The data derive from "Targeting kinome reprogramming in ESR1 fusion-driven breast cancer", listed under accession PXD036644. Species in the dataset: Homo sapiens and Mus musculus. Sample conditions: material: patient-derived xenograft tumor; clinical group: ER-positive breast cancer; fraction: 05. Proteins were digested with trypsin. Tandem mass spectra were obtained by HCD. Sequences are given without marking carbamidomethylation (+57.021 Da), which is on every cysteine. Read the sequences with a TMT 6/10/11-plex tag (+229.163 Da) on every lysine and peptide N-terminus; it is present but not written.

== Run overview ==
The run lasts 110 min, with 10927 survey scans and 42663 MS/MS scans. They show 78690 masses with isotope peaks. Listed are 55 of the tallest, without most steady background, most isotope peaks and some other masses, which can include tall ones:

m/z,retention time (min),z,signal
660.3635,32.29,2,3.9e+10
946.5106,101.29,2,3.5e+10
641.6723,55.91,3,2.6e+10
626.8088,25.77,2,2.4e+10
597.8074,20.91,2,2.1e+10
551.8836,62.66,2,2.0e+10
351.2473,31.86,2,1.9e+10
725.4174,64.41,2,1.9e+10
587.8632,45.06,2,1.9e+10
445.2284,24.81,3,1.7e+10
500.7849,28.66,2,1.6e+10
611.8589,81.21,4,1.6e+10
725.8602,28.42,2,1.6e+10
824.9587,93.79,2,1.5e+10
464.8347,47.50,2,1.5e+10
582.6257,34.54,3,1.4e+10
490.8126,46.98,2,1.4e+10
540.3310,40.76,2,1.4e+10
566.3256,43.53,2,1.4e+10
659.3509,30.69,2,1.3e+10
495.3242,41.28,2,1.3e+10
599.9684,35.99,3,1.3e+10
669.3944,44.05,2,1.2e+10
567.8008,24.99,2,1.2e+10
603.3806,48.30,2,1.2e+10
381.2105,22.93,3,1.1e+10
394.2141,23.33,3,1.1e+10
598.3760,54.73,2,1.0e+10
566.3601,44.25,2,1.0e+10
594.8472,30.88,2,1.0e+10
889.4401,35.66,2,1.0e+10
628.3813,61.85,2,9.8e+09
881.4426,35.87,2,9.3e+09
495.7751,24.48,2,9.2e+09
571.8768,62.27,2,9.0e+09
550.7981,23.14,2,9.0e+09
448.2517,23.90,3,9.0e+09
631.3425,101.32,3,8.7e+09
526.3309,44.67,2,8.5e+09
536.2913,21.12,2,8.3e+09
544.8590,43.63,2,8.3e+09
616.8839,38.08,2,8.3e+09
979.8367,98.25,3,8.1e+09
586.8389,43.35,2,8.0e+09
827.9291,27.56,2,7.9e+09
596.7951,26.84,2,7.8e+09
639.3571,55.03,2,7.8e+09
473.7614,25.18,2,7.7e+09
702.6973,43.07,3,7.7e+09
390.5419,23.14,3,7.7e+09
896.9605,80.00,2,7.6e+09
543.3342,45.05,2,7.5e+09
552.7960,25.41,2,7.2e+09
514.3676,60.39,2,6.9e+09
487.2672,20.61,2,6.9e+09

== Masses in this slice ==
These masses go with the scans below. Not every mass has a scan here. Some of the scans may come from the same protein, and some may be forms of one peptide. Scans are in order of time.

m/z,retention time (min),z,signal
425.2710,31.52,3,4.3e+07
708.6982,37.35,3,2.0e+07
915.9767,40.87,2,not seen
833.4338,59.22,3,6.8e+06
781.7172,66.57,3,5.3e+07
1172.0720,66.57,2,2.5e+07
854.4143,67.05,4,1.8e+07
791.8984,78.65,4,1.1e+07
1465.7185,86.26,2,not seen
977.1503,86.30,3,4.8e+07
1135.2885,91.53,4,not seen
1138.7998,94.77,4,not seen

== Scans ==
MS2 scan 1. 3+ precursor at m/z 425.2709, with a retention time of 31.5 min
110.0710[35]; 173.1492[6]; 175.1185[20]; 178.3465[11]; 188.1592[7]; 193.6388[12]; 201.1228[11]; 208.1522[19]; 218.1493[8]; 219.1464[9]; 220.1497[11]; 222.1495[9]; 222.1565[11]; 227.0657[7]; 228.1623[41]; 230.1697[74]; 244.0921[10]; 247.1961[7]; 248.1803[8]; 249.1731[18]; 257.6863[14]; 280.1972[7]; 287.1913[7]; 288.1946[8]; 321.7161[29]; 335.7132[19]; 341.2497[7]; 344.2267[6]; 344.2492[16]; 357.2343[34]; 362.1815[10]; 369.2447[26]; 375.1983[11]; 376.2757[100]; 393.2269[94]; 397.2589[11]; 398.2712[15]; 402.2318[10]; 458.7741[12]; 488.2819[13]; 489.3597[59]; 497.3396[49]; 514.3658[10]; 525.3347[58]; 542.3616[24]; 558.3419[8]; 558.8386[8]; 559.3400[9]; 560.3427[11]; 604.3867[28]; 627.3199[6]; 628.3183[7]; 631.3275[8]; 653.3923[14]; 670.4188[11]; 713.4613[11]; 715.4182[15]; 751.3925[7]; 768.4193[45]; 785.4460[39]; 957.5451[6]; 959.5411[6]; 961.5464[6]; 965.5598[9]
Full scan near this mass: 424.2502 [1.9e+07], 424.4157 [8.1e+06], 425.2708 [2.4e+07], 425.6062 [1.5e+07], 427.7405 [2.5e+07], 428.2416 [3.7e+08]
Fragment annotation: 376.2757 [y1 +K]; 489.3597 [y2 +L]; 604.3867 [y3 +D]; 193.6388 [b1^2 +R]; 222.1495 [b2^2 +G]; 542.3616 [b3 +V]; 670.4188 [b4 +Q]; 335.7132 [b4^2]; 785.4460 [b5 +D]; 393.2269 [b5^2]; 715.4182 [y4-NH3]; 525.3347 [b3-NH3]; 653.3923 [b4-NH3]; 768.4193 [b5-NH3]; 514.3658 [a3]; 244.0921 [int QD]; 230.1697 [intact tag]
Putative peptide: RGVQDLK (confident)
From: Leukemia inhibitory factor receptor (Lifr, P42703, Mus musculus)

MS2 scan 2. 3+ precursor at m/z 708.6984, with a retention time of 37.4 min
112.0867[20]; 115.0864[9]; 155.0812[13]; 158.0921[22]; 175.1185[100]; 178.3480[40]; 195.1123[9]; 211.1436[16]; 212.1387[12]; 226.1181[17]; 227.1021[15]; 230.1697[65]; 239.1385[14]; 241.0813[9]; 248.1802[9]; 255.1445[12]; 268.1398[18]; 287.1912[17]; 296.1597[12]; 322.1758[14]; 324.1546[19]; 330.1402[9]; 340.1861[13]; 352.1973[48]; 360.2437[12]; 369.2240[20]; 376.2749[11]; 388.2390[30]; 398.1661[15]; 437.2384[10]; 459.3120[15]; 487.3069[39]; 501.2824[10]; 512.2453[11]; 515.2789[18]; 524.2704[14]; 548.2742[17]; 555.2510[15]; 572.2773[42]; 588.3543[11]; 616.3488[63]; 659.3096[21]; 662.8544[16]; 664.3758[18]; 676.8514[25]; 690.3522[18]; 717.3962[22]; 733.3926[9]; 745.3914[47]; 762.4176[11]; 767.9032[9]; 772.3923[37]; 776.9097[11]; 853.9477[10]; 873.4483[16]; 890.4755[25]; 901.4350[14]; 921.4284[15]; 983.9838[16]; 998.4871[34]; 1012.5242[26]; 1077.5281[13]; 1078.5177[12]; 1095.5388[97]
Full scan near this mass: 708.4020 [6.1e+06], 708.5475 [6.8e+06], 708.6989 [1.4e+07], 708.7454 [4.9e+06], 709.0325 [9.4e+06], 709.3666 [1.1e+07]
Fragment annotation: 175.1185 [y1 +R]; 572.2773 [y6]; 659.3096 [y7 +S]; 772.3923 [y8 +L]; 901.4350 [y9 +E]; 998.4871 [y10 +P]; 1095.5388 [y11 +P]; 548.2742 [y11^2]; 690.3522 [y13^2 +QR]; 287.1912 [b1 +G]; 388.2390 [b2 +T]; 487.3069 [b3 +V]; 616.3488 [b4 +E]; 745.3914 [b5 +E]; 873.4483 [b6 +Q]; 515.2789 [b7^2 +R]; 676.8514 [b10^2 +PPE]; 733.3926 [b11^2 +L]; 776.9097 [b12^2 +S]; 853.9477 [b14^2 +PG]; 158.0921 [y1-NH3]; 330.1402 [y3-NH3]; 555.2510 [y6-NH3]; 1077.5281 [y11-H2O]; 1078.5177 [y11-NH3]; 1012.5242 [b7-NH3]; 767.9032 [b12-H2O^2]; 360.2437 [a2]; 459.3120 [a3]; 588.3543 [a4]; 717.3962 [a5]; 155.0812 [int PG]; 195.1123 [int PP]; 226.1181 [int PGA]; 227.1021 [int PE]; 322.1758 [int PEL-H2O]; 324.1546 [int PPE]; 340.1861 [int PEL]; 398.1661 [int PGAGD]; 437.2384 [int PPEL]; 524.2704 [int PPELS]; 112.0867 [immonium R-NH3]; 230.1697 [intact tag]
Putative peptide: GTVEEQRPPELSPGAGDR (confident)
From: Leucine-rich repeat and calponin homology domain-containing protein 4 (LRCH4, O75427)

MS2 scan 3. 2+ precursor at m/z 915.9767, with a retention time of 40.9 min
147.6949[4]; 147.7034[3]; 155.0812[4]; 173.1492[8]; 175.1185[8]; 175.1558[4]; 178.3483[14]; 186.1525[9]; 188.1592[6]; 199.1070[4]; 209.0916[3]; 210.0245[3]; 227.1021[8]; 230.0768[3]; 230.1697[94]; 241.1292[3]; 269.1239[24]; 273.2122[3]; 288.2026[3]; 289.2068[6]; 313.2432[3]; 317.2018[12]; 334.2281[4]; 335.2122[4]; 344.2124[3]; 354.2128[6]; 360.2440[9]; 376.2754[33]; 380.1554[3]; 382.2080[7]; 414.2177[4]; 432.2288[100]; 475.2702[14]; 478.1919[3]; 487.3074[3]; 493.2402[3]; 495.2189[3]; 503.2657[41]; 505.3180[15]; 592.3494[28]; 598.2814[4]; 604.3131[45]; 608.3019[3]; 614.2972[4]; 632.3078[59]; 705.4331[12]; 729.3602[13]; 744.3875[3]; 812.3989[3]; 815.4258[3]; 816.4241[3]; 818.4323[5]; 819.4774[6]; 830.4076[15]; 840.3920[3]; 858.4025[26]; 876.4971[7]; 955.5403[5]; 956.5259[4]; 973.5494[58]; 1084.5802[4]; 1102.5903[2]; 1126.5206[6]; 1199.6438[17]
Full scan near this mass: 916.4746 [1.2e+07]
Fragment annotation: 376.2754 [y1 +K]; 505.3180 [y2 +E]; 592.3494 [y3 +S]; 705.4331 [y4 +L]; 819.4774 [y5 +N]; 876.4971 [y6 +G]; 973.5494 [y7 +P]; 1102.5903 [y8 +E]; 1199.6438 [y9 +P]; 317.2018 [b1 +S]; 432.2288 [b2 +D]; 503.2657 [b3 +A]; 632.3078 [b4 +E]; 729.3602 [b5 +P]; 858.4025 [b6 +E]; 1126.5206 [b9 +PGN]; 487.3074 [y2-H2O]; 955.5403 [y7-H2O]; 956.5259 [y7-NH3]; 1084.5802 [y8-H2O]; 414.2177 [b2-H2O]; 614.2972 [b4-H2O]; 840.3920 [b6-H2O]; 289.2068 [a1]; 475.2702 [a3]; 604.3131 [a4]; 830.4076 [a6]; 155.0812 [int PG]; 199.1070 [int EP-CO]; 209.0916 [int EP-H2O]; 227.1021 [int EP]; 269.1239 [int PGN]; 382.2080 [int PGNL]; 495.2189 [int PEPGN]; 598.2814 [int PGNLSE]; 608.3019 [int PEPGNL]; 230.1697 [intact tag]
Putative peptide: SDAEPEPGNLSEK (confident)
From: Signal-induced proliferation-associated protein 1 (SIPA1, Q96FS4)

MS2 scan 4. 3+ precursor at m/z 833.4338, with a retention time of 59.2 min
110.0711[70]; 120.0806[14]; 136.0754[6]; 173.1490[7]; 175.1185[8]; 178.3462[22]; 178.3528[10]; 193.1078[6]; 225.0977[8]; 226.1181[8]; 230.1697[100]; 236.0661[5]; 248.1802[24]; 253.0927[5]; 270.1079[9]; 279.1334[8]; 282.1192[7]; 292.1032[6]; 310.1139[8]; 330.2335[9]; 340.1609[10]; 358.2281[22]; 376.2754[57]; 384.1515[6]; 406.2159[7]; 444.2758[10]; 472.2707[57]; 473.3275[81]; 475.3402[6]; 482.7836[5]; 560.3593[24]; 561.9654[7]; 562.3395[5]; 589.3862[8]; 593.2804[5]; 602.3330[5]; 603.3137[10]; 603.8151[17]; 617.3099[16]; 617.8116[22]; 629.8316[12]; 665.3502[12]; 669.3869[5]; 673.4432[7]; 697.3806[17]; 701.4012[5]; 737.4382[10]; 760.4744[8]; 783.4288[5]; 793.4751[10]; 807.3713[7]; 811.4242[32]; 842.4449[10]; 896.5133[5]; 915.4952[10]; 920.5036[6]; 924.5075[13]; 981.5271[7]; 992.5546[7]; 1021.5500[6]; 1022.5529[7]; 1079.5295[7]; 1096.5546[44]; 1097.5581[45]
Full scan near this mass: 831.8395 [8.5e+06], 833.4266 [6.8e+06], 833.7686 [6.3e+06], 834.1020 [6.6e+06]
Fragment annotation: 376.2754 [y1 +K]; 473.3275 [y2 +P]; 560.3593 [y3 +S]; 673.4432 [y4 +L]; 760.4744 [y5 +S]; 920.5036 [y6 +C]; 1021.5500 [y7 +T]; 358.2281 [b1 +Q]; 472.2707 [b2 +N]; 697.3806 [b4 +PQ]; 811.4242 [b5 +N]; 924.5075 [b6 +I]; 981.5271 [b7 +G]; 1096.5546 [b8 +D]; 617.3099 [b9^2 +H]; 1079.5295 [b8-NH3]; 330.2335 [a1]; 444.2758 [a2]; 669.3869 [a4]; 783.4288 [a5]; 896.5133 [a6]; 225.0977 [int DH-CO]; 226.1181 [int PQ]; 253.0927 [int DH]; 310.1139 [int GDH]; 340.1609 [int NPQ]; 110.0711 [immonium H]; 230.1697 [intact tag]; 617.8116 [b9^2 isotope]; 1022.5529 [y7 isotope]; 1097.5581 [b8 isotope]
Putative peptide: QNPQNIGDHMLTCSLSPK (confident)
From: Zinc finger protein 638 (ZNF638, Q14966)

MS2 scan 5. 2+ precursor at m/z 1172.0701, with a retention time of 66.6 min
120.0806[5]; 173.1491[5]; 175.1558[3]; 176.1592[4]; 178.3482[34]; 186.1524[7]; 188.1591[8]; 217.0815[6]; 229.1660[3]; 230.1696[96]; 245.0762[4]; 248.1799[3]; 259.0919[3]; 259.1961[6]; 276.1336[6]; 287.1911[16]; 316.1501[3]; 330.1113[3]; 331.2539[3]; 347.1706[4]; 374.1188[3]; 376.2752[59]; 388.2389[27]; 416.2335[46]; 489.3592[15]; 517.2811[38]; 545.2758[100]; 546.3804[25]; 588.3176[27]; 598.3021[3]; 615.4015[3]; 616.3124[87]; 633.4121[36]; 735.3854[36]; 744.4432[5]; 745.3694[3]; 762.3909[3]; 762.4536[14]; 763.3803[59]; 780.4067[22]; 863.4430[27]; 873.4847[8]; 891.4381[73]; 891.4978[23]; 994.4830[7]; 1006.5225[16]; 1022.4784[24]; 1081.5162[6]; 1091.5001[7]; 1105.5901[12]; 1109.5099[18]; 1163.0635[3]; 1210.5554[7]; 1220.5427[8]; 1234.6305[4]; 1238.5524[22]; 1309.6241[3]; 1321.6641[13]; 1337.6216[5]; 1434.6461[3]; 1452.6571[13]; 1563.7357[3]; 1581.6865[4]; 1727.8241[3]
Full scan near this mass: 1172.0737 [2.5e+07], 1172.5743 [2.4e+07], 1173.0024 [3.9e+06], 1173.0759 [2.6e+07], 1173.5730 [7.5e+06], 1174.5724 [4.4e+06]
Fragment annotation: 376.2752 [y1 +K]; 489.3592 [y2 +L]; 546.3804 [y3 +G]; 633.4121 [y4 +S]; 762.4536 [y5 +E]; 891.4978 [y6 +E]; 1006.5225 [y7 +D]; 1105.5901 [y8 +V]; 1234.6305 [y9 +E]; 1321.6641 [y10 +S]; 1727.8241 [y13 +FQM]; 287.1911 [b1 +G]; 416.2335 [b2 +E]; 545.2758 [b3 +E]; 616.3124 [b4 +A]; 763.3803 [b5 +F]; 891.4381 [b6 +Q]; 1022.4784 [b7 +M]; 1109.5099 [b8 +S]; 1238.5524 [b9 +E]; 1337.6216 [b10 +V]; 1452.6571 [b11 +D]; 1581.6865 [b12 +E]; 615.4015 [y4-H2O]; 744.4432 [y5-H2O]; 873.4847 [y6-H2O]; 1563.7357 [y12-NH3]; 598.3021 [b4-H2O]; 745.3694 [b5-H2O]; 1091.5001 [b8-H2O]; 1220.5427 [b9-H2O]; 1434.6461 [b11-H2O]; 259.1961 [a1]; 388.2389 [a2]; 517.2811 [a3]; 588.3176 [a4]; 735.3854 [a5]; 863.4430 [a6]; 994.4830 [a7]; 1081.5162 [a8]; 1210.5554 [a9]; 1309.6241 [a10]; 1163.0635 [parent-H2O^2]; 217.0815 [int SE]; 245.0762 [int DE]; 259.0919 [int EE]; 276.1336 [int FQ]; 316.1501 [int SEV]; 347.1706 [int AFQ]; 374.1188 [int DEE]; 120.0806 [immonium F]; 230.1696 [intact tag]
Putative peptide: GEEAFQMSEVDEESGLK (confident)
From: Zinc finger protein 638 (ZNF638, Q14966)

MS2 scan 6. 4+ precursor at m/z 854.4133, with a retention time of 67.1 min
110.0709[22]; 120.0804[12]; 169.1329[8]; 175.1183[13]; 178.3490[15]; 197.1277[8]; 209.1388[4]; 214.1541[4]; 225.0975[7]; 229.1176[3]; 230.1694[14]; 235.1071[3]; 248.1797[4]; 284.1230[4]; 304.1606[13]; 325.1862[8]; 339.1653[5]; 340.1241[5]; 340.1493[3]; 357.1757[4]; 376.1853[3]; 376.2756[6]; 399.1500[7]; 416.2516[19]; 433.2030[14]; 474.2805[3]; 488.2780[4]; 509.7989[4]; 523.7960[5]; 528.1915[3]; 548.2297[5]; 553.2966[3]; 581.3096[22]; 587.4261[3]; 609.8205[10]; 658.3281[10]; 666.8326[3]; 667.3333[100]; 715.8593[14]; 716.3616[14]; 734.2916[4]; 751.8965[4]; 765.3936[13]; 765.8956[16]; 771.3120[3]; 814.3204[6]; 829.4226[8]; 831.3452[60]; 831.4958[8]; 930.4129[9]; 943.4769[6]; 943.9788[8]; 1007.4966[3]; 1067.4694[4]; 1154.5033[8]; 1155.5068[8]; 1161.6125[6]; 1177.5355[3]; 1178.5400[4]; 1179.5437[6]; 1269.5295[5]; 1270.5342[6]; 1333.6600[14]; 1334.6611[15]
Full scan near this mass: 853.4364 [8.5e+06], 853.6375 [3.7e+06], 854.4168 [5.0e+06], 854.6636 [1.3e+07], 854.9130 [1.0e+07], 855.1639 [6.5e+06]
Fragment annotation: 175.1183 [y1 +R]; 304.1606 [y2 +E]; 433.2030 [y3 +E]; 548.2297 [y4 +D]; 734.2916 [y6 +GE]; 831.3452 [y7 +P]; 930.4129 [y8 +V]; 1067.4694 [y9 +H]; 1154.5033 [y10 +S]; 1269.5295 [y11 +D]; 587.4261 [b1 +K]; 831.4958 [b3 +ED]; 416.2516 [b3^2]; 488.2780 [b5^2 +GS]; 523.7960 [b6^2 +A]; 1161.6125 [b7 +D]; 581.3096 [b7^2]; 609.8205 [b8^2 +G]; 1333.6600 [b9 +D]; 667.3333 [b9^2]; 715.8593 [b10^2 +P]; 765.3936 [b11^2 +V]; 829.4226 [b12^2 +Q]; 943.4769 [b14^2 +ID]; 814.3204 [y7-NH3]; 658.3281 [b9-H2O^2]; 169.1329 [int PV-CO]; 197.1277 [int PV]; 225.0975 [int SH]; 229.1176 [int ID]; 284.1230 [int PGE]; 325.1862 [int PVQ]; 340.1241 [int DSH]; 357.1757 [int QID]; 376.1853 [int IDF]; 399.1500 [int PGED]; 528.1915 [int PGEDE]; 553.2966 [int PVQID]; 110.0709 [immonium H]; 120.0804 [immonium F]; 230.1694 [intact tag]; 716.3616 [b10^2 isotope]; 765.8956 [b11^2 isotope]; 943.9788 [b14^2 isotope]; 1155.5068 [y10 isotope]; 1270.5342 [y11 isotope]; 1334.6611 [b9 isotope]
Putative peptide: KEDGSADGDPVQIDFIDSHVPGEDEER (confident)
From: Leucine-rich repeat and calponin homology domain-containing protein 4 (LRCH4, O75427)

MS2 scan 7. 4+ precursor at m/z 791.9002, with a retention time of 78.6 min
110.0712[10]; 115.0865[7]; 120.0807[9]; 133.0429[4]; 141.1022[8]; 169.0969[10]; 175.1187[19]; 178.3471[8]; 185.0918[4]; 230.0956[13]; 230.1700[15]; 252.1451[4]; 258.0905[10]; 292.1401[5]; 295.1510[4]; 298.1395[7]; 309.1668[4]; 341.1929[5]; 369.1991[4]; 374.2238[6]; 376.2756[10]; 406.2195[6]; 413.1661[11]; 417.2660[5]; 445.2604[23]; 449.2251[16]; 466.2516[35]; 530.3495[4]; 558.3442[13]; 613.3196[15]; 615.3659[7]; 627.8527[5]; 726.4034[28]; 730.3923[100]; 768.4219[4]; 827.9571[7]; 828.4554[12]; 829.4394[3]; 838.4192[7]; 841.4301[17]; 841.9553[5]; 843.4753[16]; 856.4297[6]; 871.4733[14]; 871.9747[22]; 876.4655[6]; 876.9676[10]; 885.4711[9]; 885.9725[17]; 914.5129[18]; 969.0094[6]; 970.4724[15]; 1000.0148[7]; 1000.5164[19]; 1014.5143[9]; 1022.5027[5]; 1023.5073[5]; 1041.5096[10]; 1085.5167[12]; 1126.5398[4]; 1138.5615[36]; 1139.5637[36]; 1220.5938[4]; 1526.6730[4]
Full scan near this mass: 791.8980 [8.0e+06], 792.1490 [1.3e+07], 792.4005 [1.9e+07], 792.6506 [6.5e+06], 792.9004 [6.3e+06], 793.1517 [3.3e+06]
Fragment annotation: 175.1187 [y1 +R]; 369.1991 [y3 +GH]; 466.2516 [y4 +P]; 613.3196 [y5 +F]; 726.4034 [y6 +L]; 841.4301 [y7 +D]; 970.4724 [y8 +E]; 1041.5096 [y9 +A]; 1138.5615 [y10 +P]; 374.2238 [b2 +GS]; 445.2604 [b3 +A]; 558.3442 [b4 +L]; 615.3659 [b5 +G]; 730.3923 [b6 +D]; 843.4753 [b7 +L]; 914.5129 [b8 +A]; 627.8527 [b11^2 +PSR]; 768.4219 [b14^2 +PPS]; 841.9553 [b15^2 +F]; 885.4711 [b16^2 +S]; 295.1510 [y2-NH3]; 449.2251 [y4-NH3]; 1023.5073 [y9-H2O]; 876.4655 [b16-H2O^2]; 417.2660 [a3]; 530.3495 [a4]; 141.1022 [int AP-CO]; 169.0969 [int AP]; 185.0918 [int PS]; 230.0956 [int PC-CO]; 258.0905 [int PC]; 292.1401 [int PGH]; 298.1395 [int PAE]; 341.1929 [int PSR]; 413.1661 [int PAED]; 110.0712 [immonium H]; 120.0807 [immonium F]; 133.0429 [immonium C(cam)]; 230.1700 [intact tag]; 876.9676 [b16-H2O^2 isotope]; 885.9725 [b16^2 isotope]; 1139.5637 [y10 isotope]
Putative peptide: GSALGDLAPSRPPSFSPCPAEDLFPGHR (confident)
From: Leucine-rich repeat and calponin homology domain-containing protein 4 (LRCH4, O75427)

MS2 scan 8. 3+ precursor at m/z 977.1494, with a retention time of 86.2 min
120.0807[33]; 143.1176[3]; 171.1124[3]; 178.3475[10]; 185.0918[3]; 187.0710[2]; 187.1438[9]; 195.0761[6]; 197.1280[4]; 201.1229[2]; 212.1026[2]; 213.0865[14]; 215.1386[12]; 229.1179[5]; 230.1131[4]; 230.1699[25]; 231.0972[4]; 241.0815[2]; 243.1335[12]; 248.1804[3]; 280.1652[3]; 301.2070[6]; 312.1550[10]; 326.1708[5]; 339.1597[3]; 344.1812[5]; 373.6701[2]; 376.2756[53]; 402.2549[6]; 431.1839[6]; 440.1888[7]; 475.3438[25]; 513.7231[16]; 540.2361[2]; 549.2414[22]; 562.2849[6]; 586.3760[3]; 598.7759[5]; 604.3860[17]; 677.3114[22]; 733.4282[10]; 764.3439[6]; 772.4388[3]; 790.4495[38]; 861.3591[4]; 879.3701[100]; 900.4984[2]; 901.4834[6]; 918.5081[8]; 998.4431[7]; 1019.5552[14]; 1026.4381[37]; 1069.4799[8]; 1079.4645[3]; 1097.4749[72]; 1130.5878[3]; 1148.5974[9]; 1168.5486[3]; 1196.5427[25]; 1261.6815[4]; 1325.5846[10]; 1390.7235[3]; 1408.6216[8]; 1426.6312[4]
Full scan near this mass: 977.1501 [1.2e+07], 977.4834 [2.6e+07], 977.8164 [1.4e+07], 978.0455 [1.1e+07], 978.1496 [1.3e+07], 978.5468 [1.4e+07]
Fragment annotation: 376.2756 [y1 +K]; 475.3438 [y2 +V]; 604.3860 [y3 +E]; 733.4282 [y4 +E]; 790.4495 [y5 +G]; 918.5081 [y6 +Q]; 1019.5552 [y7 +T]; 1148.5974 [y8 +E]; 1261.6815 [y9 +L]; 1390.7235 [y10 +E]; 301.2070 [b1 +A]; 402.2549 [b2 +T]; 562.2849 [b3 +C]; 677.3114 [b4 +D]; 764.3439 [b5 +S]; 879.3701 [b6 +D]; 1026.4381 [b7 +F]; 1097.4749 [b8 +A]; 1196.5427 [b9 +V]; 1325.5846 [b10 +E]; 1426.6312 [b11 +T]; 586.3760 [y3-H2O]; 772.4388 [y5-H2O]; 900.4984 [y6-H2O]; 901.4834 [y6-NH3]; 1130.5878 [y8-H2O]; 861.3591 [b6-H2O]; 1079.4645 [b8-H2O]; 1408.6216 [b11-H2O]; 998.4431 [a7]; 1069.4799 [a8]; 1168.5486 [a9]; 143.1176 [int AV-CO]; 171.1124 [int AV]; 187.0710 [int GE]; 187.1438 [int TL-CO]; 197.1280 [int TL-H2O]; 201.1229 [int VE-CO]; 212.1026 [int TQ-H2O]; 213.0865 [int ET-H2O]; 215.1386 [int TL]; 229.1179 [int VE]; 230.1131 [int TQ]; 231.0972 [int ET]; 243.1335 [int LE]; 326.1708 [int ETL-H2O]; 344.1812 [int ETL]; 120.0807 [immonium F]; 230.1699 [intact tag]
Putative peptide: ATCDSDFAVETLELETQGEEVK (confident)
From: Zinc finger protein 638 (ZNF638, Q14966)

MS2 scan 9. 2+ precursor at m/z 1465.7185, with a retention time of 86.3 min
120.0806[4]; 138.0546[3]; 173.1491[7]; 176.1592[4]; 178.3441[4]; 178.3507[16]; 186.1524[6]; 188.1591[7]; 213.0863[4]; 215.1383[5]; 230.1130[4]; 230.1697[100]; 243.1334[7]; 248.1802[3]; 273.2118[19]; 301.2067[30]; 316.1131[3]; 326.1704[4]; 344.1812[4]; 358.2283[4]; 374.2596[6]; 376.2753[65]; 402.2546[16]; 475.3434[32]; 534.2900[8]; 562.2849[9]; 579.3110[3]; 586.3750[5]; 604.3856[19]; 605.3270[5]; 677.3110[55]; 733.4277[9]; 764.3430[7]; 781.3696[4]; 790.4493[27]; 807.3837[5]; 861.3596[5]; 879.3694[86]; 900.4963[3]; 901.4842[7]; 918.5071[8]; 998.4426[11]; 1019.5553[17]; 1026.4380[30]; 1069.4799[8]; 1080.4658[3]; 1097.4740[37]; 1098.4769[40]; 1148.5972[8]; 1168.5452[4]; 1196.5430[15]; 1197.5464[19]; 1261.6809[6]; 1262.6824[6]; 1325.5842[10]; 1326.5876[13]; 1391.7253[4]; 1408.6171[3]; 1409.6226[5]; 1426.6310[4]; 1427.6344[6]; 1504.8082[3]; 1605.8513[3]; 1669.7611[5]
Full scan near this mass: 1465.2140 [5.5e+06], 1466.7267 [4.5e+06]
Fragment annotation: 376.2753 [y1 +K]; 475.3434 [y2 +V]; 604.3856 [y3 +E]; 733.4277 [y4 +E]; 790.4493 [y5 +G]; 918.5071 [y6 +Q]; 1019.5553 [y7 +T]; 1148.5972 [y8 +E]; 1261.6809 [y9 +L]; 301.2067 [b1 +A]; 402.2546 [b2 +T]; 562.2849 [b3 +C]; 677.3110 [b4 +D]; 764.3430 [b5 +S]; 879.3694 [b6 +D]; 1026.4380 [b7 +F]; 1097.4740 [b8 +A]; 1196.5430 [b9 +V]; 1325.5842 [b10 +E]; 1426.6310 [b11 +T]; 586.3750 [y3-H2O]; 900.4963 [y6-H2O]; 901.4842 [y6-NH3]; 861.3596 [b6-H2O]; 1408.6171 [b11-H2O]; 273.2118 [a1]; 374.2596 [a2]; 534.2900 [a3]; 998.4426 [a7]; 1069.4799 [a8]; 1168.5452 [a9]; 215.1383 [int TL]; 230.1130 [int TQ]; 243.1334 [int LE]; 316.1131 [int GEE]; 326.1704 [int ETL-H2O]; 344.1812 [int ETL]; 120.0806 [immonium F]; 230.1697 [intact tag]; 1098.4769 [b8 isotope]; 1197.5464 [b9 isotope]; 1262.6824 [y9 isotope]; 1326.5876 [b10 isotope]; 1409.6226 [b11-H2O isotope]; 1427.6344 [b11 isotope]
Putative peptide: ATCDSDFAVETLELETQGEEVK at M+1 (confident)
From: Zinc finger protein 638 (ZNF638, Q14966)

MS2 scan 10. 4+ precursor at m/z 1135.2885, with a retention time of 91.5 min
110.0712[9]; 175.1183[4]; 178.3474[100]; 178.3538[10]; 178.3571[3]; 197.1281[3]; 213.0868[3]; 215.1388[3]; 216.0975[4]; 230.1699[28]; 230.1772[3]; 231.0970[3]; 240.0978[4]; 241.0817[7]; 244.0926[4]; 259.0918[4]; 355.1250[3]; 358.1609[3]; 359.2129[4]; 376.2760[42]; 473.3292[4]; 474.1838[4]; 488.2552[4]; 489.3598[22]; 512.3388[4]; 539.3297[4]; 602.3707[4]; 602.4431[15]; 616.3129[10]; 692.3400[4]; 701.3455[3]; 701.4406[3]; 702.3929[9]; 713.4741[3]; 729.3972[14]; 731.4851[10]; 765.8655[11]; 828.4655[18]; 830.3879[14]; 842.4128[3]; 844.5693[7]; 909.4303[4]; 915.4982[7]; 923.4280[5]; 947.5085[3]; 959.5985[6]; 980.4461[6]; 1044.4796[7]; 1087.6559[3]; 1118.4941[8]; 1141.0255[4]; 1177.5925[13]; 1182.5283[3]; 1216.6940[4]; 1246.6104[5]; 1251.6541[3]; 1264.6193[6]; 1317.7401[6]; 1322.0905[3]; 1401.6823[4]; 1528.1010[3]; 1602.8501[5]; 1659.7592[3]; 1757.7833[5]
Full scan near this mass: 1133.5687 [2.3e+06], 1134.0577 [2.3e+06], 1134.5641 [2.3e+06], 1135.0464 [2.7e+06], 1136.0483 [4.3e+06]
Fragment annotation: 376.2760 [y1 +K]; 489.3598 [y2 +I]; 602.4431 [y3 +L]; 731.4851 [y4 +E]; 844.5693 [y5 +L]; 959.5985 [y6 +D]; 1087.6559 [y7 +Q]; 1216.6940 [y8 +E]; 1317.7401 [y9 +T]; 359.2129 [b1 +E]; 488.2552 [b2 +E]; 616.3129 [b3 +Q]; 729.3972 [b4 +L]; 828.4655 [b5 +V]; 915.4982 [b6 +S]; 1177.5925 [b8 +FD]; 1264.6193 [b9 +S]; 1401.6823 [b10 +H]; 701.3455 [b10^2]; 765.8655 [b11^2 +E]; 1659.7592 [b12 +E]; 830.3879 [b12^2]; 923.4280 [b13^2 +W]; 980.4461 [b14^2 +N]; 1044.4796 [b15^2 +Q]; 713.4741 [y4-H2O]; 1246.6104 [b9-H2O]; 692.3400 [b10-H2O^2]; 197.1281 [int IT-H2O]; 213.0868 [int TE-H2O]; 215.1388 [int IT]; 216.0975 [int QS]; 231.0970 [int TE]; 241.0817 [int EE-H2O]; 244.0926 [int QD]; 259.0918 [int EE]; 358.1609 [int DLE]; 474.1838 [int SQEE]; 110.0712 [immonium H]; 230.1699 [intact tag]
Putative peptide: EEQLVSFDSHEEWNQM(+15.99)QSQEEEAAITEQDLELIK at M+1 (possible); else EEQLVSFDSHEEWNQMQSQEDEVAITEQDLELIK at M+3 (unlikely); else EEQLVSFDSHEEWNQMQSQ(+0.98)EDEVAITEQDLELIK at M+2 (unlikely); else EEQLVSFDSHEEWNQMQ(+0.98)SQEDEVAITEQDLELIK at M+2 (unlikely)

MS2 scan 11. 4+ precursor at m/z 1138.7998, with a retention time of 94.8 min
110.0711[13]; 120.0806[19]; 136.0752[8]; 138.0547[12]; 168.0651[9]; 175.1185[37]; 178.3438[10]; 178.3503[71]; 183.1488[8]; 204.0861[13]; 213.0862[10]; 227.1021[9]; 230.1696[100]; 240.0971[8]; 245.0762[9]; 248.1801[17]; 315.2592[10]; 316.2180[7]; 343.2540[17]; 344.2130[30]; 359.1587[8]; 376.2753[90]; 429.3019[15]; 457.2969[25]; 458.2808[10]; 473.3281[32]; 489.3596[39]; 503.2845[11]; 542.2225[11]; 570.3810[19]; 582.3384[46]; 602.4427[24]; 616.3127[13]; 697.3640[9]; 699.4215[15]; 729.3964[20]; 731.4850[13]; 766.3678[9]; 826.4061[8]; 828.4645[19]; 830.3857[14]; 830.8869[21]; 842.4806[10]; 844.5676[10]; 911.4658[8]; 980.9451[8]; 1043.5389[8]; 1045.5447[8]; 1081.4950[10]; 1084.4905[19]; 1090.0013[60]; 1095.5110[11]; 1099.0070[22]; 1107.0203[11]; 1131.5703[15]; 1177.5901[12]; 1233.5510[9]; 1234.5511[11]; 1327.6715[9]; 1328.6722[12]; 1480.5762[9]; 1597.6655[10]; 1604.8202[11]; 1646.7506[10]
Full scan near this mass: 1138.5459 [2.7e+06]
Fragment annotation: 376.2753 [y1 +K]; 489.3596 [y2 +I]; 602.4427 [y3 +L]; 731.4850 [y4 +E]; 844.5676 [y5 +L]; 616.3127 [b3 +EEQ]; 729.3964 [b4 +L]; 828.4645 [b5 +V]; 1177.5901 [b8 +SFD]; 830.3857 [b12^2]; 1045.5447 [b7-NH3]; 110.0711 [immonium H]; 120.0806 [immonium F]; 230.1696 [intact tag]; 830.8869 [b12^2 isotope]
Putative peptide: EEQLVSFDSHEEWNQM(+15.99)QSQEDEVAITEQDLELIK at M+1 (possible); else EEQLVSFDSHEEW(+15.99)NQMQSQEDEVAITEQDLELIK at M+1 (unlikely); else EEQLVSFDSHEEWN(+0.98)QM(+15.99)QSQEDEVAITEQDLELIK (unlikely)
From: Syntaxin-12 (STX12, Q86Y82)

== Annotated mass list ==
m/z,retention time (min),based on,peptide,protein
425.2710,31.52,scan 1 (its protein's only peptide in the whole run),RGVQDLK,Lifr (rests on one peptide)
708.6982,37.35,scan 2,GTVEEQRPPELSPGAGDR,LRCH4
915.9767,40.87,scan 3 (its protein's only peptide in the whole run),SDAEPEPGNLSEK,SIPA1 (rests on one peptide)
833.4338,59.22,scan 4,QNPQNIGDHMLTCSLSPK,ZNF638
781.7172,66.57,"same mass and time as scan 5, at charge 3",GEEAFQMSEVDEESGLK,ZNF638
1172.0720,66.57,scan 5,GEEAFQMSEVDEESGLK,ZNF638
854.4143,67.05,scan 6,KEDGSADGDPVQIDFIDSHVPGEDEER,LRCH4
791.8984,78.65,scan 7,GSALGDLAPSRPPSFSPCPAEDLFPGHR,LRCH4
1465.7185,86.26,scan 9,ATCDSDFAVETLELETQGEEVK at M+1,ZNF638
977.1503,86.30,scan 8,ATCDSDFAVETLELETQGEEVK,ZNF638
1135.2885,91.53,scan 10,EEQLVSFDSHEEWNQM(+15.99)QSQEEEAAITEQDLELIK at M+1 (uncertain),-
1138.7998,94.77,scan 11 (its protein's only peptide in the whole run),EEQLVSFDSHEEWNQM(+15.99)QSQEDEVAITEQDLELIK at M+1 (modification uncertain),STX12 (rests on one peptide)

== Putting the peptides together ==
- Scans 2, 6 and 7: 3 peptides of Leucine-rich repeat and calponin homology domain-containing protein 4 (LRCH4, O75427). These scans cover residues 266-293 and 342-386 of its 683 residues.
- Scans 4, 5, 8 and 9: 3 peptides of Zinc finger protein 638 (ZNF638, Q14966). These scans cover residues 1065-1082, 1154-1175 and 1875-1891 of its 1978 residues.